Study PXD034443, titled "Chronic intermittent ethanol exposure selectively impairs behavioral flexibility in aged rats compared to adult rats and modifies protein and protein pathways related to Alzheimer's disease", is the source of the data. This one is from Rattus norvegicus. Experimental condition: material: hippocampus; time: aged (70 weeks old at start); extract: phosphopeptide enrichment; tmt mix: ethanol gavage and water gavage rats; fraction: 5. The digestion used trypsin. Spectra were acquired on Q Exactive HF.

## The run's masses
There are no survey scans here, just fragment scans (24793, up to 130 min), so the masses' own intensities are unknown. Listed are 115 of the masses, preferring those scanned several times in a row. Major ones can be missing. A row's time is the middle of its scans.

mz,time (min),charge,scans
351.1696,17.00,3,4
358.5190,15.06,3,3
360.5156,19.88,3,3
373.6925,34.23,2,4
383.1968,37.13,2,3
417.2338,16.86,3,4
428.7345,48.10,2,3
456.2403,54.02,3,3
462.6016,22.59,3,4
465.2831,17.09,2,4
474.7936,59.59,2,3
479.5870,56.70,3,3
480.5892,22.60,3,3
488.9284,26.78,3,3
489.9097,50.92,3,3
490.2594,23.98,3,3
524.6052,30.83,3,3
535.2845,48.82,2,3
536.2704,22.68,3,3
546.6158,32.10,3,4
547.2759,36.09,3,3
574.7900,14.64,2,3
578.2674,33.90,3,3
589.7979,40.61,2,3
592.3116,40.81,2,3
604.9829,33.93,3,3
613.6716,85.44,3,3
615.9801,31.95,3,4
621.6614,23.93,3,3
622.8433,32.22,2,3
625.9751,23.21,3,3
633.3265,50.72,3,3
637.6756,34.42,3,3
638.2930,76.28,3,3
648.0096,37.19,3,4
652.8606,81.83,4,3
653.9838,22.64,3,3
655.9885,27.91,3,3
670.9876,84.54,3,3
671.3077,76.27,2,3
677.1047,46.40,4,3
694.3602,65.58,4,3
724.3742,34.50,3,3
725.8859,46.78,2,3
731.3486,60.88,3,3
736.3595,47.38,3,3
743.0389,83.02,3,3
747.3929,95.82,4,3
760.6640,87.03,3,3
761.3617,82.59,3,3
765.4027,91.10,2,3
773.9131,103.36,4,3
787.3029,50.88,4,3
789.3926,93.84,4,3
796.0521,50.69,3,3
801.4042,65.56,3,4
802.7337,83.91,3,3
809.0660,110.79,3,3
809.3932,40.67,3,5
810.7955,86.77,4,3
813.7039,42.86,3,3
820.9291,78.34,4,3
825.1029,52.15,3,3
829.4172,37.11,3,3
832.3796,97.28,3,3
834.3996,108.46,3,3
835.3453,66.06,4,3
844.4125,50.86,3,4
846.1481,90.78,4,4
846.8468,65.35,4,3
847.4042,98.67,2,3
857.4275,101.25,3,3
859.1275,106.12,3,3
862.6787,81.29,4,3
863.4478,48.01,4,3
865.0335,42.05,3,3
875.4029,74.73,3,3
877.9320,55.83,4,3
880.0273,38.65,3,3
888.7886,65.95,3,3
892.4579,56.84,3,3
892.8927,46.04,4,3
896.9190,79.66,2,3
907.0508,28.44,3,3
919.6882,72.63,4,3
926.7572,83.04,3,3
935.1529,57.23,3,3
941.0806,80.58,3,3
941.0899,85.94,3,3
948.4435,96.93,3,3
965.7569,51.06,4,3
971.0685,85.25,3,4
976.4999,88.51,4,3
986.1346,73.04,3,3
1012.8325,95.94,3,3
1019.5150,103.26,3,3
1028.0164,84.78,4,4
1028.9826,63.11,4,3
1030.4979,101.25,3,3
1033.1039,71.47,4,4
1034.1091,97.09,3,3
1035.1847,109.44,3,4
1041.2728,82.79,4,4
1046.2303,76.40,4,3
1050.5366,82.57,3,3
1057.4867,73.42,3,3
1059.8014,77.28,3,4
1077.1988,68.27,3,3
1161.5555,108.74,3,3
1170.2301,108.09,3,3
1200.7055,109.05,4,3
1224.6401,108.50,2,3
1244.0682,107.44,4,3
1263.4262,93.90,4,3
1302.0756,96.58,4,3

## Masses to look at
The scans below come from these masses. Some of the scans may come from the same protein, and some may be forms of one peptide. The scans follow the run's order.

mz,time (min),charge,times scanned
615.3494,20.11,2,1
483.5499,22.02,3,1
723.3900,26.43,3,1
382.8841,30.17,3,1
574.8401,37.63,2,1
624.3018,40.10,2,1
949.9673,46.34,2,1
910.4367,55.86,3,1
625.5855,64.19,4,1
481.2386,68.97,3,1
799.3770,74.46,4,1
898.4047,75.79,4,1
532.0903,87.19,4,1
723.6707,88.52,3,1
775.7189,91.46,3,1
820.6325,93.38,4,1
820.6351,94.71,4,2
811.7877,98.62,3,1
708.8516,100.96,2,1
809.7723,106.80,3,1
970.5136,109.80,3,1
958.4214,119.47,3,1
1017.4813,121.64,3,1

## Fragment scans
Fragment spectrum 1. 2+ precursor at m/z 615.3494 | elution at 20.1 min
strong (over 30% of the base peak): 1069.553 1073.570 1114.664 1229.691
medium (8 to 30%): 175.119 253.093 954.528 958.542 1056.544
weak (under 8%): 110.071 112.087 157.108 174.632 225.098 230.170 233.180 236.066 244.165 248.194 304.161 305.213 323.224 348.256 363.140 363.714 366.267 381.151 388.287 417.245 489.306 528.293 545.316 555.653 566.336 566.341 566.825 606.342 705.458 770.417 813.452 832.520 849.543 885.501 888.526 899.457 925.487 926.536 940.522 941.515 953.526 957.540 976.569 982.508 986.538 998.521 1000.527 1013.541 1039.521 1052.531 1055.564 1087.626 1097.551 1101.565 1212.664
Proposed peptides: {"DHQK(+304.21)LER": 0.99}
Protein: Calcium/calmodulin-dependent protein kinase type II subunit alpha (Camk2a, P11275) (or a close relative)
Explained peaks:
175.119 → y1
304.161 → y2
417.245 → y3
849.543 → y4
489.306 → y5++
1114.664 → y6
253.093 → b2
381.151 → b3
813.452 → b4
926.536 → b5
528.293 → b6++
157.108 → y1-H2O
832.520 → y4-NH3
363.140 → b3-H2O
225.098 → a2
606.342 → prec-H2O++
1229.691 → prec
110.071 → imm H
112.087 → imm R-NH3
305.213 → whole tag

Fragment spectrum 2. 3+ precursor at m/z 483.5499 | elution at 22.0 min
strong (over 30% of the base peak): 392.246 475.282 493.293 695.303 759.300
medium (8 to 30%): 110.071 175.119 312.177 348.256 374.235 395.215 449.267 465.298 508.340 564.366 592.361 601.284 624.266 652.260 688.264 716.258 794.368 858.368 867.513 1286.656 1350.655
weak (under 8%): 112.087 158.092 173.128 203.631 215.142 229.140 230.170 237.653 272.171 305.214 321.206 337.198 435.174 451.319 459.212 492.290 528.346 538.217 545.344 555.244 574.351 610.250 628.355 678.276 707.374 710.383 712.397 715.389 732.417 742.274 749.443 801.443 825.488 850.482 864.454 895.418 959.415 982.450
Proposed peptides: {"(+304.21)-STVAS(+79.97)C(+57.02)M(+15.99)HR": 0.99}
Protein: Calcium/calmodulin-dependent protein kinase type II subunit alpha (Camk2a, P11275)
Explained peaks:
175.119 → y1
312.177 → y2
459.212 → y3
392.246 → b1
493.293 → b2
592.361 → b3
158.092 → y1-NH3
395.215 → y3-CH4SO
555.244 → y4-CH4SO
688.264 → y5-H3PO4
759.300 → y6-H3PO4
858.368 → y7-H3PO4
959.415 → y8-H3PO4
475.282 → b2-H2O
574.351 → b3-H2O
732.417 → b5-H3PO4
465.298 → a2
564.366 → a3
110.071 → imm H
112.087 → imm R-NH3
305.214 → whole tag

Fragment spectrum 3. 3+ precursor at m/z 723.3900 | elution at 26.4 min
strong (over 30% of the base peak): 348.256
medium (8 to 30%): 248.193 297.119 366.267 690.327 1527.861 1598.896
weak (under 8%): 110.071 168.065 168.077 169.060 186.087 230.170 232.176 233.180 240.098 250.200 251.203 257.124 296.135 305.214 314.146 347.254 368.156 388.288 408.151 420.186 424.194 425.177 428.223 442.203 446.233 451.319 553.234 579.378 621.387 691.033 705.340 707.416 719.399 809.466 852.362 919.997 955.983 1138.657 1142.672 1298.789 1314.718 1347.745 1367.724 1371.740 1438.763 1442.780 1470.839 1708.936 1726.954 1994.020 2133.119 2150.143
Proposed peptides: {"QGQQQAGGDGK(+304.21)TEQK(+304.21)": 0.99}
Protein: Heterogeneous nuclear ribonucleoprotein U (Hnrnpu, Q6IMY8)
Explained peaks:
451.319 → y1
579.378 → y2
809.466 → y4
621.387 → y5++
1298.789 → y6
707.416 → y7++
1470.839 → y8
1527.861 → y9
1598.896 → y10
1726.954 → y11
186.087 → b2
314.146 → b3
442.203 → b4
1708.936 → y11-H2O
168.077 → b2-H2O
169.060 → b2-NH3
296.135 → b3-H2O
297.119 → b3-NH3
424.194 → b4-H2O
425.177 → b4-NH3
553.234 → b5-NH3
852.362 → b9-H2O
257.124 → QAG internal
305.214 → whole tag

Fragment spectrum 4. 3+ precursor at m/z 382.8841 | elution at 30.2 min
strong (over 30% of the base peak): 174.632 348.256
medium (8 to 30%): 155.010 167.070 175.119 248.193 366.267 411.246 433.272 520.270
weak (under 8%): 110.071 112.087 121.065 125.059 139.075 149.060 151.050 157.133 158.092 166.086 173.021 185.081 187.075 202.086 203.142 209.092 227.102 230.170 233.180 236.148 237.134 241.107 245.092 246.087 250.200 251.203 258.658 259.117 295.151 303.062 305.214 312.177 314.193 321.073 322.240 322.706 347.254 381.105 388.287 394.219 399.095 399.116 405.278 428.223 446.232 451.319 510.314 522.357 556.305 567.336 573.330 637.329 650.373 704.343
Proposed peptides: {"(+304.21)-QM(+15.99)GVVHR": 0.90}
Protein: Calcium/calmodulin-dependent protein kinase type II subunit alpha (Camk2a, P11275) (or a close relative)
Explained peaks:
175.119 → y1
312.177 → y2
411.246 → y3
510.314 → y4
567.336 → y5
433.272 → b1
637.329 → b3
158.092 → y1-NH3
295.151 → y2-NH3
394.219 → y3-NH3
650.373 → y6-CH4SO
573.330 → b3-CH4SO
405.278 → a1
110.071 → imm H
112.087 → imm R-NH3
305.214 → whole tag

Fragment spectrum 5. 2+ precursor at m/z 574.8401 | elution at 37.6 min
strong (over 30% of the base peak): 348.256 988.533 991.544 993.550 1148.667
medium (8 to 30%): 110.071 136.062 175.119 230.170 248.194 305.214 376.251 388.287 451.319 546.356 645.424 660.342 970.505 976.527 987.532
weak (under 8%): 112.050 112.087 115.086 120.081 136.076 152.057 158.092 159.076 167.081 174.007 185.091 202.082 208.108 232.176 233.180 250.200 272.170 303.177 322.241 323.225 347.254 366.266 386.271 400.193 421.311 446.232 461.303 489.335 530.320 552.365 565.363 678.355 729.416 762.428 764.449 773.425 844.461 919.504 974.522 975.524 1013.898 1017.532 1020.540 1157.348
Proposed peptides: {"(+304.21)-AIGVSNQR": 0.85, "another sequence or form": 0.15}
Protein: Glycerol kinase (Gk, Q63060)
Explained peaks:
175.119 → y1
303.177 → y2
660.342 → y6
773.425 → y7
376.251 → b1
489.335 → b2
546.356 → b3
645.424 → b4
158.092 → y1-NH3
400.193 → y3-NH3
348.256 → a1
1148.667 → prec
112.087 → imm R-NH3
305.214 → whole tag

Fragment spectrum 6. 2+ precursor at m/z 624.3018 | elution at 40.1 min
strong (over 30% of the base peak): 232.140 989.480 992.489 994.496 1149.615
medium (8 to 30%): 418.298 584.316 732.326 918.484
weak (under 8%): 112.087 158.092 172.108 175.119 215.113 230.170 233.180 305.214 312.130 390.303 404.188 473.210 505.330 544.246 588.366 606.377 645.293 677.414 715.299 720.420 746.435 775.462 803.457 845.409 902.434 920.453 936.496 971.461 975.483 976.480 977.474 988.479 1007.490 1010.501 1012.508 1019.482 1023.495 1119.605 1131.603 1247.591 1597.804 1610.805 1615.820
Proposed peptides: {"(+304.21)-ISTAS(+79.97)GDGR": 0.99}
Protein: Guanine nucleotide-binding protein G(s) subunit alpha isoforms XLas (Gnas, Q63803)
Explained peaks:
175.119 → y1
232.140 → y2
404.188 → y4
418.298 → b1
505.330 → b2
606.377 → b3
677.414 → b4
158.092 → y1-NH3
215.113 → y2-NH3
473.210 → y5-H3PO4
544.246 → y6-H3PO4
645.293 → y7-H3PO4
732.326 → y8-H3PO4
588.366 → b3-H2O
746.435 → b5-H3PO4
803.457 → b6-H3PO4
918.484 → b7-H3PO4
390.303 → a1
1247.591 → prec
112.087 → imm R-NH3
305.214 → whole tag

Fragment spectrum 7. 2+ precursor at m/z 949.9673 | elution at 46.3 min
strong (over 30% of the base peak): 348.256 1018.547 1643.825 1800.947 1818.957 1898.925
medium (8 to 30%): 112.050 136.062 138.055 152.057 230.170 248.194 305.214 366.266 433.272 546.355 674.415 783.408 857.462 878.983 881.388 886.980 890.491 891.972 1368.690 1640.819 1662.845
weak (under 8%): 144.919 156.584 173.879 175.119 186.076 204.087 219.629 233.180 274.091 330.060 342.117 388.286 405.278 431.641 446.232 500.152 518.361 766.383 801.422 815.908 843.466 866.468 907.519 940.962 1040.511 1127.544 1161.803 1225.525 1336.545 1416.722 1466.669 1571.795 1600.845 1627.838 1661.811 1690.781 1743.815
Proposed peptides: {"(+304.21)-QLQSEQPQTAAARS(+79.97)": 0.95}
Protein: V-type proton ATPase subunit H (Atp6v1h, A0A8I6ACJ2)
Explained peaks:
342.117 → y2
881.388 → y8
1225.525 → y11
1466.669 → y13
433.272 → b1
546.355 → b2
674.415 → b3
890.491 → b5
1018.547 → b6
857.462 → b13++
783.408 → y8-H3PO4
1040.511 → y10-H3PO4
1127.544 → y11-H3PO4
1336.545 → y12-NH3
1368.690 → y13-H3PO4
405.278 → a1
518.361 → a2
940.962 → prec-H2O++
1898.925 → prec
305.214 → whole tag

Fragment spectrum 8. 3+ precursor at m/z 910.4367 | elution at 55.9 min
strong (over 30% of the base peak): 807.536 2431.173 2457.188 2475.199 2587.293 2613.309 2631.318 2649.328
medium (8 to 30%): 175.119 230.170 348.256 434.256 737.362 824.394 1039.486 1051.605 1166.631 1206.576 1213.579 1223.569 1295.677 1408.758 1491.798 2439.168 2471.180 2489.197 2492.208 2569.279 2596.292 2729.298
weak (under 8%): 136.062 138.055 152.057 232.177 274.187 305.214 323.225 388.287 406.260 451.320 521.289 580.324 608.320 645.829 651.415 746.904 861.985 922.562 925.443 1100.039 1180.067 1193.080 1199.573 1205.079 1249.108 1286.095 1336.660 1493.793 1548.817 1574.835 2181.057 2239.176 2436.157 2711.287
Proposed peptides: {"(+304.21)-ESSESTNTT(+79.97)IEDEDTK(+304.21)VR": 0.90, "(+304.21)-ESSESTNT(+79.97)TIEDEDTK(+304.21)VR": 0.10}
Protein: Calcium/calmodulin-dependent protein kinase type II subunit alpha (Camk2a, P11275)
Explained peaks (first sequence):
175.119 → y1
274.187 → y2
807.536 → y4
922.562 → y5
1051.605 → y6
1166.631 → y7
1295.677 → y8
1408.758 → y9
434.256 → b1
521.289 → b2
608.320 → b3
737.362 → b4
824.394 → b5
925.443 → b6
1039.486 → b7
1491.798 → y10-H3PO4
1223.569 → b9-H3PO4
1336.660 → b10-H3PO4
2457.188 → b17-H3PO4
406.260 → a1
580.324 → a3
2729.298 → prec
305.214 → whole tag

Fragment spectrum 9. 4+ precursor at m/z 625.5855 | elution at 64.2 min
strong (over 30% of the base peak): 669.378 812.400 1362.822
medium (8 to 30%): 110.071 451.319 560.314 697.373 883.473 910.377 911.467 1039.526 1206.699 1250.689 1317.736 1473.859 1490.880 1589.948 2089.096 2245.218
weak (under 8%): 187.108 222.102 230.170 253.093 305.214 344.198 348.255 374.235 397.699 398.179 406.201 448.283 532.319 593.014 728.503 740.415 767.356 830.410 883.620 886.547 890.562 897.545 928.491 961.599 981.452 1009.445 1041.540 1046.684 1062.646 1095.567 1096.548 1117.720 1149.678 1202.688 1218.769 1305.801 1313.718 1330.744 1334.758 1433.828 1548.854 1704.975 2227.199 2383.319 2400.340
Proposed peptides: {"(+304.21)-S(+79.97)WHDVQGSTAYK(+304.21)K(+304.21)": 0.99}
Protein: a variant or close relative of Tumor protein D54 (Tpd52l2, Q6PCT3)
Explained peaks:
451.319 → y1
883.620 → y2
1046.684 → y3
1117.720 → y4
1218.769 → y5
1305.801 → y6
1362.822 → y7
1490.880 → y8
1589.948 → y9
1704.975 → y10
398.179 → b3++
910.377 → b4
1009.445 → b5
1473.859 → y8-NH3
560.314 → b2-H3PO4
697.373 → b3-H3PO4
812.400 → b4-H3PO4
911.467 → b5-H3PO4
1039.526 → b6-H3PO4
1096.548 → b7-H3PO4
767.356 → a3
981.452 → a5
253.093 → HD internal
110.071 → imm H
305.214 → whole tag

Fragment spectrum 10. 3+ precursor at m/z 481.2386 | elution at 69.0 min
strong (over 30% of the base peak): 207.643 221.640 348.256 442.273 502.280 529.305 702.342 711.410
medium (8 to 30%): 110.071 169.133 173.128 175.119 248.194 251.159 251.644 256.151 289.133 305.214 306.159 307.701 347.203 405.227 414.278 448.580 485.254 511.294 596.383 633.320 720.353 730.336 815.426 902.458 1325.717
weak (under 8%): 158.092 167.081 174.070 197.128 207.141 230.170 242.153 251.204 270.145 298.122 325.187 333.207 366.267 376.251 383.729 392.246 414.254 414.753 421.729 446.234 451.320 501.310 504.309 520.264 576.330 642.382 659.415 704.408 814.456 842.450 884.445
Proposed peptides: {"(+304.21)-HSIS(+79.97)MPVMR": 0.99}
Protein: Tumor protein D54 (Tpd52l2, Q6PCT3)
Explained peaks:
175.119 → y1
306.159 → y2
405.227 → y3
502.280 → y4
251.644 → y4++
633.320 → y5
442.273 → b1
221.640 → b1++
529.305 → b2
642.382 → b3
158.092 → y1-NH3
289.133 → y2-NH3
485.254 → y4-NH3
702.342 → y6-H3PO4
815.426 → y7-H3PO4
902.458 → y8-H3PO4
511.294 → b2-H2O
256.151 → b2-H2O++
711.410 → b4-H3PO4
842.450 → b5-H3PO4
421.729 → b5-H3PO4++
414.278 → a1
501.310 → a2
448.580 → prec-H3PO4+++
169.133 → PV-CO internal
197.128 → PV internal
110.071 → imm H
305.214 → whole tag

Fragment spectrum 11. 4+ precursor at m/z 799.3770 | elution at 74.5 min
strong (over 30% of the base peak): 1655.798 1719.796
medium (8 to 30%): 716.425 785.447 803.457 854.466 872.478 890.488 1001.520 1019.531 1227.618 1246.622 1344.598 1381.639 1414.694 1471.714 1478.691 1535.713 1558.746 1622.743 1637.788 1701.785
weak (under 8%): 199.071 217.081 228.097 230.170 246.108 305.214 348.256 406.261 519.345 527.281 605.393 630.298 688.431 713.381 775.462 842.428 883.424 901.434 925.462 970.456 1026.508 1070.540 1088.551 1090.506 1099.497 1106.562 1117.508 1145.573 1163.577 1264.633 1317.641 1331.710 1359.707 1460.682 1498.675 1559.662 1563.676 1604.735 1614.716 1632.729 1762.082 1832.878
Proposed peptides: no reliable match

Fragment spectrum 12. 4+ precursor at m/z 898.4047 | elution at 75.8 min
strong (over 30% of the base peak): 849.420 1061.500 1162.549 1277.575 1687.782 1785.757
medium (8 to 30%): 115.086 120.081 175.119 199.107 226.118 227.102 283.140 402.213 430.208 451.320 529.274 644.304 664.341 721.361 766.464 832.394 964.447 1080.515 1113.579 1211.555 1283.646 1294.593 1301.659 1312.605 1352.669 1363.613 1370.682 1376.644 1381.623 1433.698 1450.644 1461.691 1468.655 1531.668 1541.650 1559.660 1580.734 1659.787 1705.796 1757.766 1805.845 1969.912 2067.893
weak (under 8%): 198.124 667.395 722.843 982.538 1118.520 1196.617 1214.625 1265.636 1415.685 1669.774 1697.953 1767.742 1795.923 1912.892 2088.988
Proposed peptides: {"(+304.21)-RHS(+79.97)VSEMTSC(+57.02)PEPQGFVDTPDQGPSGTFR": 0.70, "(+304.21)-RHSVS(+79.97)EMTSC(+57.02)PEPQGFVDTPDQGPSGTFR": 0.30}
Protein: Proline-rich protein 5 (Prr5, Q5FVG6)
Explained peaks (first sequence):
175.119 → y1
664.341 → y6
721.361 → y7
849.420 → y8
964.447 → y9
1061.500 → y10
1162.549 → y11
1277.575 → y12
1376.644 → y13
1580.734 → y15
1805.845 → y17
1080.515 → b6
1211.555 → b7
1312.605 → b8
1559.660 → b10
1785.757 → b12
2067.893 → b15
832.394 → y8-NH3
667.395 → b3-H3PO4
766.464 → b4-H3PO4
982.538 → b6-H3PO4
1113.579 → b7-H3PO4
1214.625 → b8-H3PO4
1294.593 → b8-H2O
1301.659 → b9-H3PO4
1381.623 → b9-H2O
1461.691 → b10-H3PO4
1541.650 → b10-H2O
1687.782 → b12-H3PO4
1767.742 → b12-H2O
1912.892 → b14-H3PO4
1969.912 → b15-H3PO4
1531.668 → a10
1757.766 → a12
198.124 → PQ-CO internal
199.107 → TP internal
226.118 → PQ internal
227.102 → PE internal
283.140 → PQG internal
430.208 → PQGF internal
529.274 → PQGFV internal
644.304 → PQGFVD internal
120.081 → imm F

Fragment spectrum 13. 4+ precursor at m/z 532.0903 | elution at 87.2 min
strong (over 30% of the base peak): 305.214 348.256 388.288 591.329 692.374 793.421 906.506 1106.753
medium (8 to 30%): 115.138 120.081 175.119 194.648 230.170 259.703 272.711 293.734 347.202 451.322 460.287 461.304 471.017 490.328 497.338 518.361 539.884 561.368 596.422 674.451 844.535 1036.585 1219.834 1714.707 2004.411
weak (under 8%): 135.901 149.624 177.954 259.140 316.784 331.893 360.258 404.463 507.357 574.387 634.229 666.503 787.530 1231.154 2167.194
Proposed peptides: {"K(+304.21)LK(+304.21)GAILTTMLATR": 0.90, "(+304.21)-KLK(+304.21)GAILTTMLATR": 0.05}
Protein: Calcium/calmodulin-dependent protein kinase type II subunit alpha (Camk2a, P11275) (or a close relative)
Explained peaks (first sequence):
175.119 → y1
347.202 → y3
460.287 → y4
591.329 → y5
692.374 → y6
793.421 → y7
906.506 → y8
518.361 → b4++
1106.753 → b5
1219.834 → b6
259.140 → y2-NH3
490.328 → K(+304.21)G internal
561.368 → K(+304.21)GA internal
674.451 → LK(+304.21)GA internal
305.214 → whole tag

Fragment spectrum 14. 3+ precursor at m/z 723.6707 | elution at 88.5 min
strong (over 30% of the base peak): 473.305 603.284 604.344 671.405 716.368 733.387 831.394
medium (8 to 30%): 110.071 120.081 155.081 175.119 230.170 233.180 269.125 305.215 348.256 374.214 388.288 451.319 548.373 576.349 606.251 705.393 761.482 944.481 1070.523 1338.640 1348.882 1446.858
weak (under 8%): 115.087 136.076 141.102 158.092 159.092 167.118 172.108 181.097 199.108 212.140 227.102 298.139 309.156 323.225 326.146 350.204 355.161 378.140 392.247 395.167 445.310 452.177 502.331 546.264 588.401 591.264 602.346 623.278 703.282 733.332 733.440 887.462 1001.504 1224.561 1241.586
Proposed peptides: {"(+304.21)-PAMEPGNGS(+79.97)LDLGGDAAGR": 0.99}
Protein: Heterogeneous nuclear ribonucleoprotein U (Hnrnpu, Q6IMY8)
Explained peaks:
175.119 → y1
374.214 → y4
546.264 → y6
603.284 → y7
716.368 → y8
831.394 → y9
944.481 → y10
473.305 → b2
604.344 → b3
733.387 → b4
887.462 → b6
1001.504 → b7
158.092 → y1-NH3
1070.523 → y12-H3PO4
1241.586 → y14-H3PO4
1338.640 → y15-H3PO4
445.310 → a2
576.349 → a3
705.393 → a4
155.081 → PG internal
199.108 → EP-CO internal
227.102 → EP internal
269.125 → PGN internal
326.146 → PGNG internal
305.215 → whole tag

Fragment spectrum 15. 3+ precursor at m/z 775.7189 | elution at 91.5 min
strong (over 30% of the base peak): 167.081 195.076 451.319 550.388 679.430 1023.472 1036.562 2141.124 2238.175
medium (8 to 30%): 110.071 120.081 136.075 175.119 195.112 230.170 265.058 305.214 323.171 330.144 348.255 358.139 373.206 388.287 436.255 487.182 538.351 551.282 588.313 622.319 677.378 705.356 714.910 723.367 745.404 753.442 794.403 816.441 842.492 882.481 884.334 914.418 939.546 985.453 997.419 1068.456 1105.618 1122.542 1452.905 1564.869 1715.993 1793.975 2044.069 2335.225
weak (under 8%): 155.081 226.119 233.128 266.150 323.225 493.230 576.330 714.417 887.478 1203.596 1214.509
Proposed peptides: {"(+304.21)-MDATANDVPS(+79.97)PYEVK(+304.21)": 0.99}
Protein: Protein disulfide-isomerase A3 (Pdia3, P11598)
Explained peaks:
451.319 → y1
550.388 → y2
679.430 → y3
842.492 → y4
939.546 → y5
1203.596 → y7
436.255 → b1
551.282 → b2
622.319 → b3
723.367 → b4
794.403 → b5
1023.472 → b7
1122.542 → b8
1105.618 → y7-H3PO4
705.356 → b4-H2O
136.075 → imm Y
305.214 → whole tag

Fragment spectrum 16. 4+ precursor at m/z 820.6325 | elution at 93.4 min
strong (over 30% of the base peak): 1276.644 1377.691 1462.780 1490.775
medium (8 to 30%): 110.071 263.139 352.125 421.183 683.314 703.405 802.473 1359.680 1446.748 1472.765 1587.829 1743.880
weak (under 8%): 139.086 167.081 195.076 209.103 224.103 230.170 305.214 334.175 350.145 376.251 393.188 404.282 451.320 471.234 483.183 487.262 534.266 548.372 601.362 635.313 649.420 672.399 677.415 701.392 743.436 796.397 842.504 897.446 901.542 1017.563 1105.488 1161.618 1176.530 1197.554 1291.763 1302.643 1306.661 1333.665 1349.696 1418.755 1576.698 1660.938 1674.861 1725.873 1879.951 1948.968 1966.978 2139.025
Proposed peptides: {"(+304.21)-VVGGREN(+0.98)GSDTLPS(+79.97)SPGSGDQTLPDHAPF": 0.90}
Protein: Tumor protein D54 (Tpd52l2, Q6PCT3)
Explained peaks:
263.139 → y2
334.175 → y3
471.234 → y4
683.314 → y6
796.397 → y7
897.446 → y8
1197.554 → y11
404.282 → b1
1017.563 → b7
1161.618 → b9
1276.644 → b10
1377.691 → b11
1490.775 → b12
1587.829 → b13
1359.680 → b11-H2O
1472.765 → b12-H2O
1743.880 → b15-H3PO4
1349.696 → a11
1462.780 → a12
209.103 → HA internal
350.145 → PDH internal
421.183 → PDHA internal
110.071 → imm H
305.214 → whole tag

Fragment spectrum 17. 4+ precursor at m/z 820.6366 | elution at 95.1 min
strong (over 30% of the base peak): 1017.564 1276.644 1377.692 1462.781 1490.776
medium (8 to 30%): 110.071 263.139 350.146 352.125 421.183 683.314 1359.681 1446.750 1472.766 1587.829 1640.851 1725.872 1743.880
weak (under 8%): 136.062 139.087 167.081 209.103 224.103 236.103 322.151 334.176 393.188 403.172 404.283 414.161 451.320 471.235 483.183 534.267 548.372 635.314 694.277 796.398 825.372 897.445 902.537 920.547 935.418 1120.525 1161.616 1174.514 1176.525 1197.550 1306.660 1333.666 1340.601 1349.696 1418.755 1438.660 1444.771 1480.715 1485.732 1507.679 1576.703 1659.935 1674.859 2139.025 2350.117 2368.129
Same precursor as scan 16, but 2 min later. A modification may sit on another residue here, which would move the fragments between the two sites. Shared peaks include scan 16's b7, y2, y3, y4, y6, y7, y8 and y11.
Proposed peptides: {"(+304.21)-VVGGREN(+0.98)GS(+79.97)DTLPSSPGSGDQTLPDHAPF": 0.90}
Protein: Tumor protein D54 (Tpd52l2, Q6PCT3)
Explained peaks:
263.139 → y2
334.176 → y3
471.235 → y4
683.314 → y6
796.398 → y7
897.445 → y8
1197.550 → y11
1438.660 → y14
404.283 → b1
902.537 → b6
1017.564 → b7
1507.679 → y15-H2O
1359.681 → b11-H3PO4
1472.766 → b12-H3PO4
1743.880 → b15-H3PO4
350.146 → PDH internal
414.161 → PGSGD internal
421.183 → PDHA internal
110.071 → imm H

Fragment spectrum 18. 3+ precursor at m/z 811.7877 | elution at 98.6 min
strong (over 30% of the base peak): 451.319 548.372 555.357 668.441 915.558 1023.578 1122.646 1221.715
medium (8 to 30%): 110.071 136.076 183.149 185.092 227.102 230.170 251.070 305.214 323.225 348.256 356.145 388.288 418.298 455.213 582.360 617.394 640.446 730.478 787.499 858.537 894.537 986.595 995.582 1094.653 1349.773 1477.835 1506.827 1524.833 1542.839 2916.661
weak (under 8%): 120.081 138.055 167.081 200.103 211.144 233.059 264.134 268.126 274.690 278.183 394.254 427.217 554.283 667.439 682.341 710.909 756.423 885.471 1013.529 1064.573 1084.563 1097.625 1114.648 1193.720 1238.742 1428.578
Proposed peptides: {"(+304.21)-IHIPEEVVQAGAGLS(+79.97)PK(+304.21)": 0.99}
Protein: Phospholipid phosphatase-related protein type 3 (Plppr3, Q7TMB0)
Explained peaks:
451.319 → y1
548.372 → y2
274.690 → y2++
885.471 → y5
1013.529 → y7
1084.563 → y8
418.298 → b1
555.357 → b2
278.183 → b2++
668.441 → b3
894.537 → b5
1023.578 → b6
1122.646 → b7
1221.715 → b8
1349.773 → b9
710.909 → b10++
1477.835 → b11
617.394 → y3-H3PO4
730.478 → y4-H3PO4
787.499 → y5-H3PO4
394.254 → y5-H3PO4++
858.537 → y6-H3PO4
915.558 → y7-H3PO4
986.595 → y8-H3PO4
1114.648 → y9-H3PO4
640.446 → a3
995.582 → a6
1094.653 → a7
1193.720 → a8
183.149 → IP-CO internal
200.103 → QA internal
211.144 → IP internal
227.102 → PE internal
356.145 → PEE internal
455.213 → PEEV internal
554.283 → PEEVV internal
682.341 → PEEVVQ internal
110.071 → imm H
305.214 → whole tag

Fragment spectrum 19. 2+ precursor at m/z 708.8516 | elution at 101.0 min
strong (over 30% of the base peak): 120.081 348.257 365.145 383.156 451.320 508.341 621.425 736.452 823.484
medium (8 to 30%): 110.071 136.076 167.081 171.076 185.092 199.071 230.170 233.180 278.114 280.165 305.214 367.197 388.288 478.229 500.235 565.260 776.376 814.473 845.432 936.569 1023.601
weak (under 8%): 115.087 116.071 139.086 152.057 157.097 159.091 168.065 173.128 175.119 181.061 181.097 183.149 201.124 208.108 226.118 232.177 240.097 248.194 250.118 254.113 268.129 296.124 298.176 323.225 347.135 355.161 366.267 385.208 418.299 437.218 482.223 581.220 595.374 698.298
Proposed peptides: {"(+42.01)-SS(+79.97)PSLSDLGK(+304.21)": 0.75, "(+42.01)-S(+79.97)SPSLSDLGK(+304.21)": 0.20}
Protein: Proline-rich protein 5 (Prr5, Q5FVG6)
Explained peaks (first sequence):
451.320 → y1
508.341 → y2
621.425 → y3
736.452 → y4
823.484 → y5
936.569 → y6
1023.601 → y7
199.071 → b2-H3PO4
296.124 → b3-H3PO4
383.156 → b4-H3PO4
698.298 → b7-H3PO4
157.097 → PS-CO internal
167.081 → PS-H2O internal
173.128 → SL-CO internal
185.092 → PS internal
201.124 → SL internal
280.165 → PSL-H2O internal
298.176 → PSL internal
385.208 → PSLS internal
500.235 → PSLSD internal
305.214 → whole tag

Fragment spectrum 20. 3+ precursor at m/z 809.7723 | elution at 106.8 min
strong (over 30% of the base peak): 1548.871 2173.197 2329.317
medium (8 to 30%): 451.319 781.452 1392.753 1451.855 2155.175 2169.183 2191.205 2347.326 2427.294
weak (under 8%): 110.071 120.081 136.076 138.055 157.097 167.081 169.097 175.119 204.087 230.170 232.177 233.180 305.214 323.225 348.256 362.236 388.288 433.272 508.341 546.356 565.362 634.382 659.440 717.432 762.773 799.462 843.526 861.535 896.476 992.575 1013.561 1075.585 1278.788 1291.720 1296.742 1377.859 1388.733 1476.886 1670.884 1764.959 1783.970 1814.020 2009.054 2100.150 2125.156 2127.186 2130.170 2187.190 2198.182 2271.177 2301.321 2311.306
Proposed peptides: {"(+304.21)-GAILTTMLATRN(+0.98)FS(+79.97)GGK(+304.21)": 0.90}
Protein: Calcium/calmodulin-dependent protein kinase type II subunit alpha (Camk2a, P11275)
Explained peaks:
451.319 → y1
508.341 → y2
565.362 → y3
362.236 → b1
433.272 → b2
546.356 → b3
659.440 → b4
861.535 → b6
992.575 → b7
717.432 → b11++
1548.871 → b12
634.382 → y4-H3PO4
781.452 → y5-H3PO4
896.476 → y6-H3PO4
1670.884 → y13-H3PO4
1783.970 → y14-H3PO4
843.526 → b6-H2O
1764.959 → b14-H3PO4
2427.294 → prec
120.081 → imm F
305.214 → whole tag

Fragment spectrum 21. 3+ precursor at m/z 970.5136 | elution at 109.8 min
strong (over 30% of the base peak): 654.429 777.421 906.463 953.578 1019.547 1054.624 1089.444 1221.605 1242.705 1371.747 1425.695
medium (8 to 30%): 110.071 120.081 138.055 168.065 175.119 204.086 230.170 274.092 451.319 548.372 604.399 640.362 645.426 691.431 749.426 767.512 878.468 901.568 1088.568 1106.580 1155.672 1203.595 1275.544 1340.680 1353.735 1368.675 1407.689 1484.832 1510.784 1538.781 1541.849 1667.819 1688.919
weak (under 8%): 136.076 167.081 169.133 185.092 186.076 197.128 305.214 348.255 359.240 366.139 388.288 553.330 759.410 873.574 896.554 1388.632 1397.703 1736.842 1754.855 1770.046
Proposed peptides: {"(+304.21)-TFSHELSDFGLESTTGEIPVVAIR": 0.99}
Protein: Protein disulfide-isomerase A3 (Pdia3, P11598)
Explained peaks:
175.119 → y1
359.240 → y3
654.429 → y6
767.512 → y7
896.554 → y8
953.578 → y9
1054.624 → y10
1155.672 → y11
1242.705 → y12
1371.747 → y13
1484.832 → y14
1541.849 → y15
1688.919 → y16
553.330 → b2
640.362 → b3
777.421 → b4
906.463 → b5
1019.547 → b6
1106.580 → b7
1221.605 → b8
1368.675 → b9
1425.695 → b10
1538.781 → b11
1667.819 → b12
1754.855 → b13
1353.735 → y13-H2O
759.410 → b4-H2O
1088.568 → b7-H2O
1203.595 → b8-H2O
1407.689 → b10-H2O
1736.842 → b13-H2O
749.426 → a4
878.468 → a5
1340.680 → a9
1397.703 → a10
1510.784 → a11
169.133 → PV-CO internal
197.128 → PV internal
110.071 → imm H
120.081 → imm F
305.214 → whole tag

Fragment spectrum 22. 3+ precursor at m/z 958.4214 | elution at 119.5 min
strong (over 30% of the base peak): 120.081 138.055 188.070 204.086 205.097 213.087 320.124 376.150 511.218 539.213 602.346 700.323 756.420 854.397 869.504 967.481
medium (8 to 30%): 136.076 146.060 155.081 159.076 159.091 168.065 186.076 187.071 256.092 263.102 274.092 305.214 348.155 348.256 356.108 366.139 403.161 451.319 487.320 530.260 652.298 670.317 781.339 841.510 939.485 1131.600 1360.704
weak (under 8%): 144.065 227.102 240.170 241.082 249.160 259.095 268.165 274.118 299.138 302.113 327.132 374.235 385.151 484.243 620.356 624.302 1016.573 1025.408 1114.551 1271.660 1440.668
Proposed peptides: {"(+304.21)-S(+79.97)LDPGLFDGTAPDYYIEEDADW": 0.90}
Protein: Isoform 2 of Kazrin (Kazn, Q5FWS6-2)
Explained peaks:
205.097 → y1
320.124 → y2
700.323 → b3
854.397 → b5
967.481 → b6
1114.551 → b7
302.113 → y2-H2O
487.320 → b2-H3PO4
602.346 → b3-H3PO4
756.420 → b5-H3PO4
869.504 → b6-H3PO4
1016.573 → b7-H3PO4
1131.600 → b8-H3PO4
1360.704 → b11-H3PO4
1440.668 → b11-H2O
939.485 → a6
155.081 → PG internal
159.076 → GT internal
187.071 → DA internal
213.087 → DP internal
241.082 → EE-H2O internal
259.095 → EE internal
263.102 → FD internal
268.165 → PGL internal
299.138 → YY-CO internal
327.132 → YY internal
376.150 → PDY internal
530.260 → PGLFD internal
539.213 → PDYY internal
652.298 → PDYYI internal
781.339 → PDYYIE internal
120.081 → imm F
136.076 → imm Y
159.091 → imm W
305.214 → whole tag

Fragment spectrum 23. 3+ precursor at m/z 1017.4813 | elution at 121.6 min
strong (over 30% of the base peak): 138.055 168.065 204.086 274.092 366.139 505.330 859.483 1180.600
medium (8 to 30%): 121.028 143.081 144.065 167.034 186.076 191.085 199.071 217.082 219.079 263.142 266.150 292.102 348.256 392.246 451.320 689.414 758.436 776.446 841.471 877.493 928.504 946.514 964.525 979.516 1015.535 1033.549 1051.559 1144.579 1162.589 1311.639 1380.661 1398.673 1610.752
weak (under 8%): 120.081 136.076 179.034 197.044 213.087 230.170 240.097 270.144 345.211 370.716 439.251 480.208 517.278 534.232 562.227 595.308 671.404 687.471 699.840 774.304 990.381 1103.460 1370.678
Proposed peptides: {"(+304.21)-SLPSSTSSEMSPDPTS(+79.97)PVSEILSSML": 0.65, "(+304.21)-SLPSSTSSEMSPDPTSPVS(+79.97)EILSSML": 0.15, "(+304.21)-SLPSSTSSEMSPDPTSPVSEILS(+79.97)SML": 0.15, "(+304.21)-SLPSSTSSEMSPDPTSPVSEILSS(+79.97)ML": 0.05}
Protein: Ankyrin repeat and fibronectin type III domain containing 1 (Ankfn1, A0A8I5ZLK6)
Explained peaks (first sequence):
263.142 → y2
392.246 → b1
505.330 → b2
689.414 → b4
776.446 → b5
877.493 → b6
964.525 → b7
1051.559 → b8
1180.600 → b9
1311.639 → b10
1398.673 → b11
1610.752 → b13
671.404 → b4-H2O
758.436 → b5-H2O
859.483 → b6-H2O
946.514 → b7-H2O
1033.549 → b8-H2O
1162.589 → b9-H2O
1380.661 → b11-H2O
1370.678 → a11
562.227 → PTS(+79.97)PV internal

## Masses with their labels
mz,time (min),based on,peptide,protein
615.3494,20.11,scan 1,DHQK(+304.21)LER,Camk2a (or a close relative)
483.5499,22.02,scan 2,(+304.21)-STVAS(+79.97)C(+57.02)M(+15.99)HR,Camk2a
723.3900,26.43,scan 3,QGQQQAGGDGK(+304.21)TEQK(+304.21),Hnrnpu
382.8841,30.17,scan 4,(+304.21)-QM(+15.99)GVVHR,Camk2a (or a close relative)
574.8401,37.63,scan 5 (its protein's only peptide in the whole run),(+304.21)-AIGVSNQR,Gk (rests on one peptide)
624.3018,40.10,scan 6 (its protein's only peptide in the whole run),(+304.21)-ISTAS(+79.97)GDGR,Gnas (rests on one peptide)
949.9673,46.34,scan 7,(+304.21)-QLQSEQPQTAAARS(+79.97),Atp6v1h
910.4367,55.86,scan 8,(+304.21)-ESSESTNTT(+79.97)IEDEDTK(+304.21)VR (site uncertain),Camk2a
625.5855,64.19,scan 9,(+304.21)-S(+79.97)WHDVQGSTAYK(+304.21)K(+304.21),a variant or close relative of Tpd52l2
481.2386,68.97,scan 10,(+304.21)-HSIS(+79.97)MPVMR,Tpd52l2
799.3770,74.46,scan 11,no label,-
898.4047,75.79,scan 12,(+304.21)-RHS(+79.97)VSEMTSC(+57.02)PEPQGFVDTPDQGPSGTFR (site uncertain),Prr5
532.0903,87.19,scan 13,K(+304.21)LK(+304.21)GAILTTMLATR (site uncertain),Camk2a (or a close relative)
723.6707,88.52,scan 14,(+304.21)-PAMEPGNGS(+79.97)LDLGGDAAGR,Hnrnpu
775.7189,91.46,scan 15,(+304.21)-MDATANDVPS(+79.97)PYEVK(+304.21),Pdia3
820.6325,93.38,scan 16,(+304.21)-VVGGREN(+0.98)GSDTLPS(+79.97)SPGSGDQTLPDHAPF,Tpd52l2
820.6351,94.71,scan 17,(+304.21)-VVGGREN(+0.98)GS(+79.97)DTLPSSPGSGDQTLPDHAPF,Tpd52l2
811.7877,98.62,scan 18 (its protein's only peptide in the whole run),(+304.21)-IHIPEEVVQAGAGLS(+79.97)PK(+304.21),Plppr3 (rests on one peptide)
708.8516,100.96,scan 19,(+42.01)-SS(+79.97)PSLSDLGK(+304.21) (site uncertain),Prr5
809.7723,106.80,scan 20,(+304.21)-GAILTTMLATRN(+0.98)FS(+79.97)GGK(+304.21),Camk2a
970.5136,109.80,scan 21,(+304.21)-TFSHELSDFGLESTTGEIPVVAIR,Pdia3
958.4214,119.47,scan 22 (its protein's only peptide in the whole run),(+304.21)-S(+79.97)LDPGLFDGTAPDYYIEEDADW,Kazn (rests on one peptide)
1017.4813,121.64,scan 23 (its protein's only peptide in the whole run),(+304.21)-SLPSSTSSEMSPDPTS(+79.97)PVSEILSSML (site uncertain),Ankfn1 (rests on one peptide)

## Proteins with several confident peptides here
- Scans 1, 2, 4, 8, 13 and 20: 6 peptides of Calcium/calmodulin-dependent protein kinase type II subunit alpha (Camk2a, P11275). These scans cover residues 53-59, 128-134, 275-283, 298-317 and 329-346 of its 478 residues. 3 of the peptides could also come from a close relative.
- Scans 3 and 14: 2 peptides of Heterogeneous nuclear ribonucleoprotein U (Hnrnpu, Q6IMY8). These scans cover residues 50-68 and 198-212 of its 798 residues.
- Scans 9, 10, 16 and 17: 3 peptides of Tumor protein D54 (Tpd52l2, Q6PCT3) or of its close relatives.
- Scans 12 and 19: 2 peptides of Proline-rich protein 5 (Prr5, Q5FVG6). These scans cover residues 11-20 and 281-309 of its 387 residues.
- Scans 15 and 21: 2 peptides of Protein disulfide-isomerase A3 (Pdia3, P11598). These scans cover residues 306-329 and 434-448 of its 505 residues.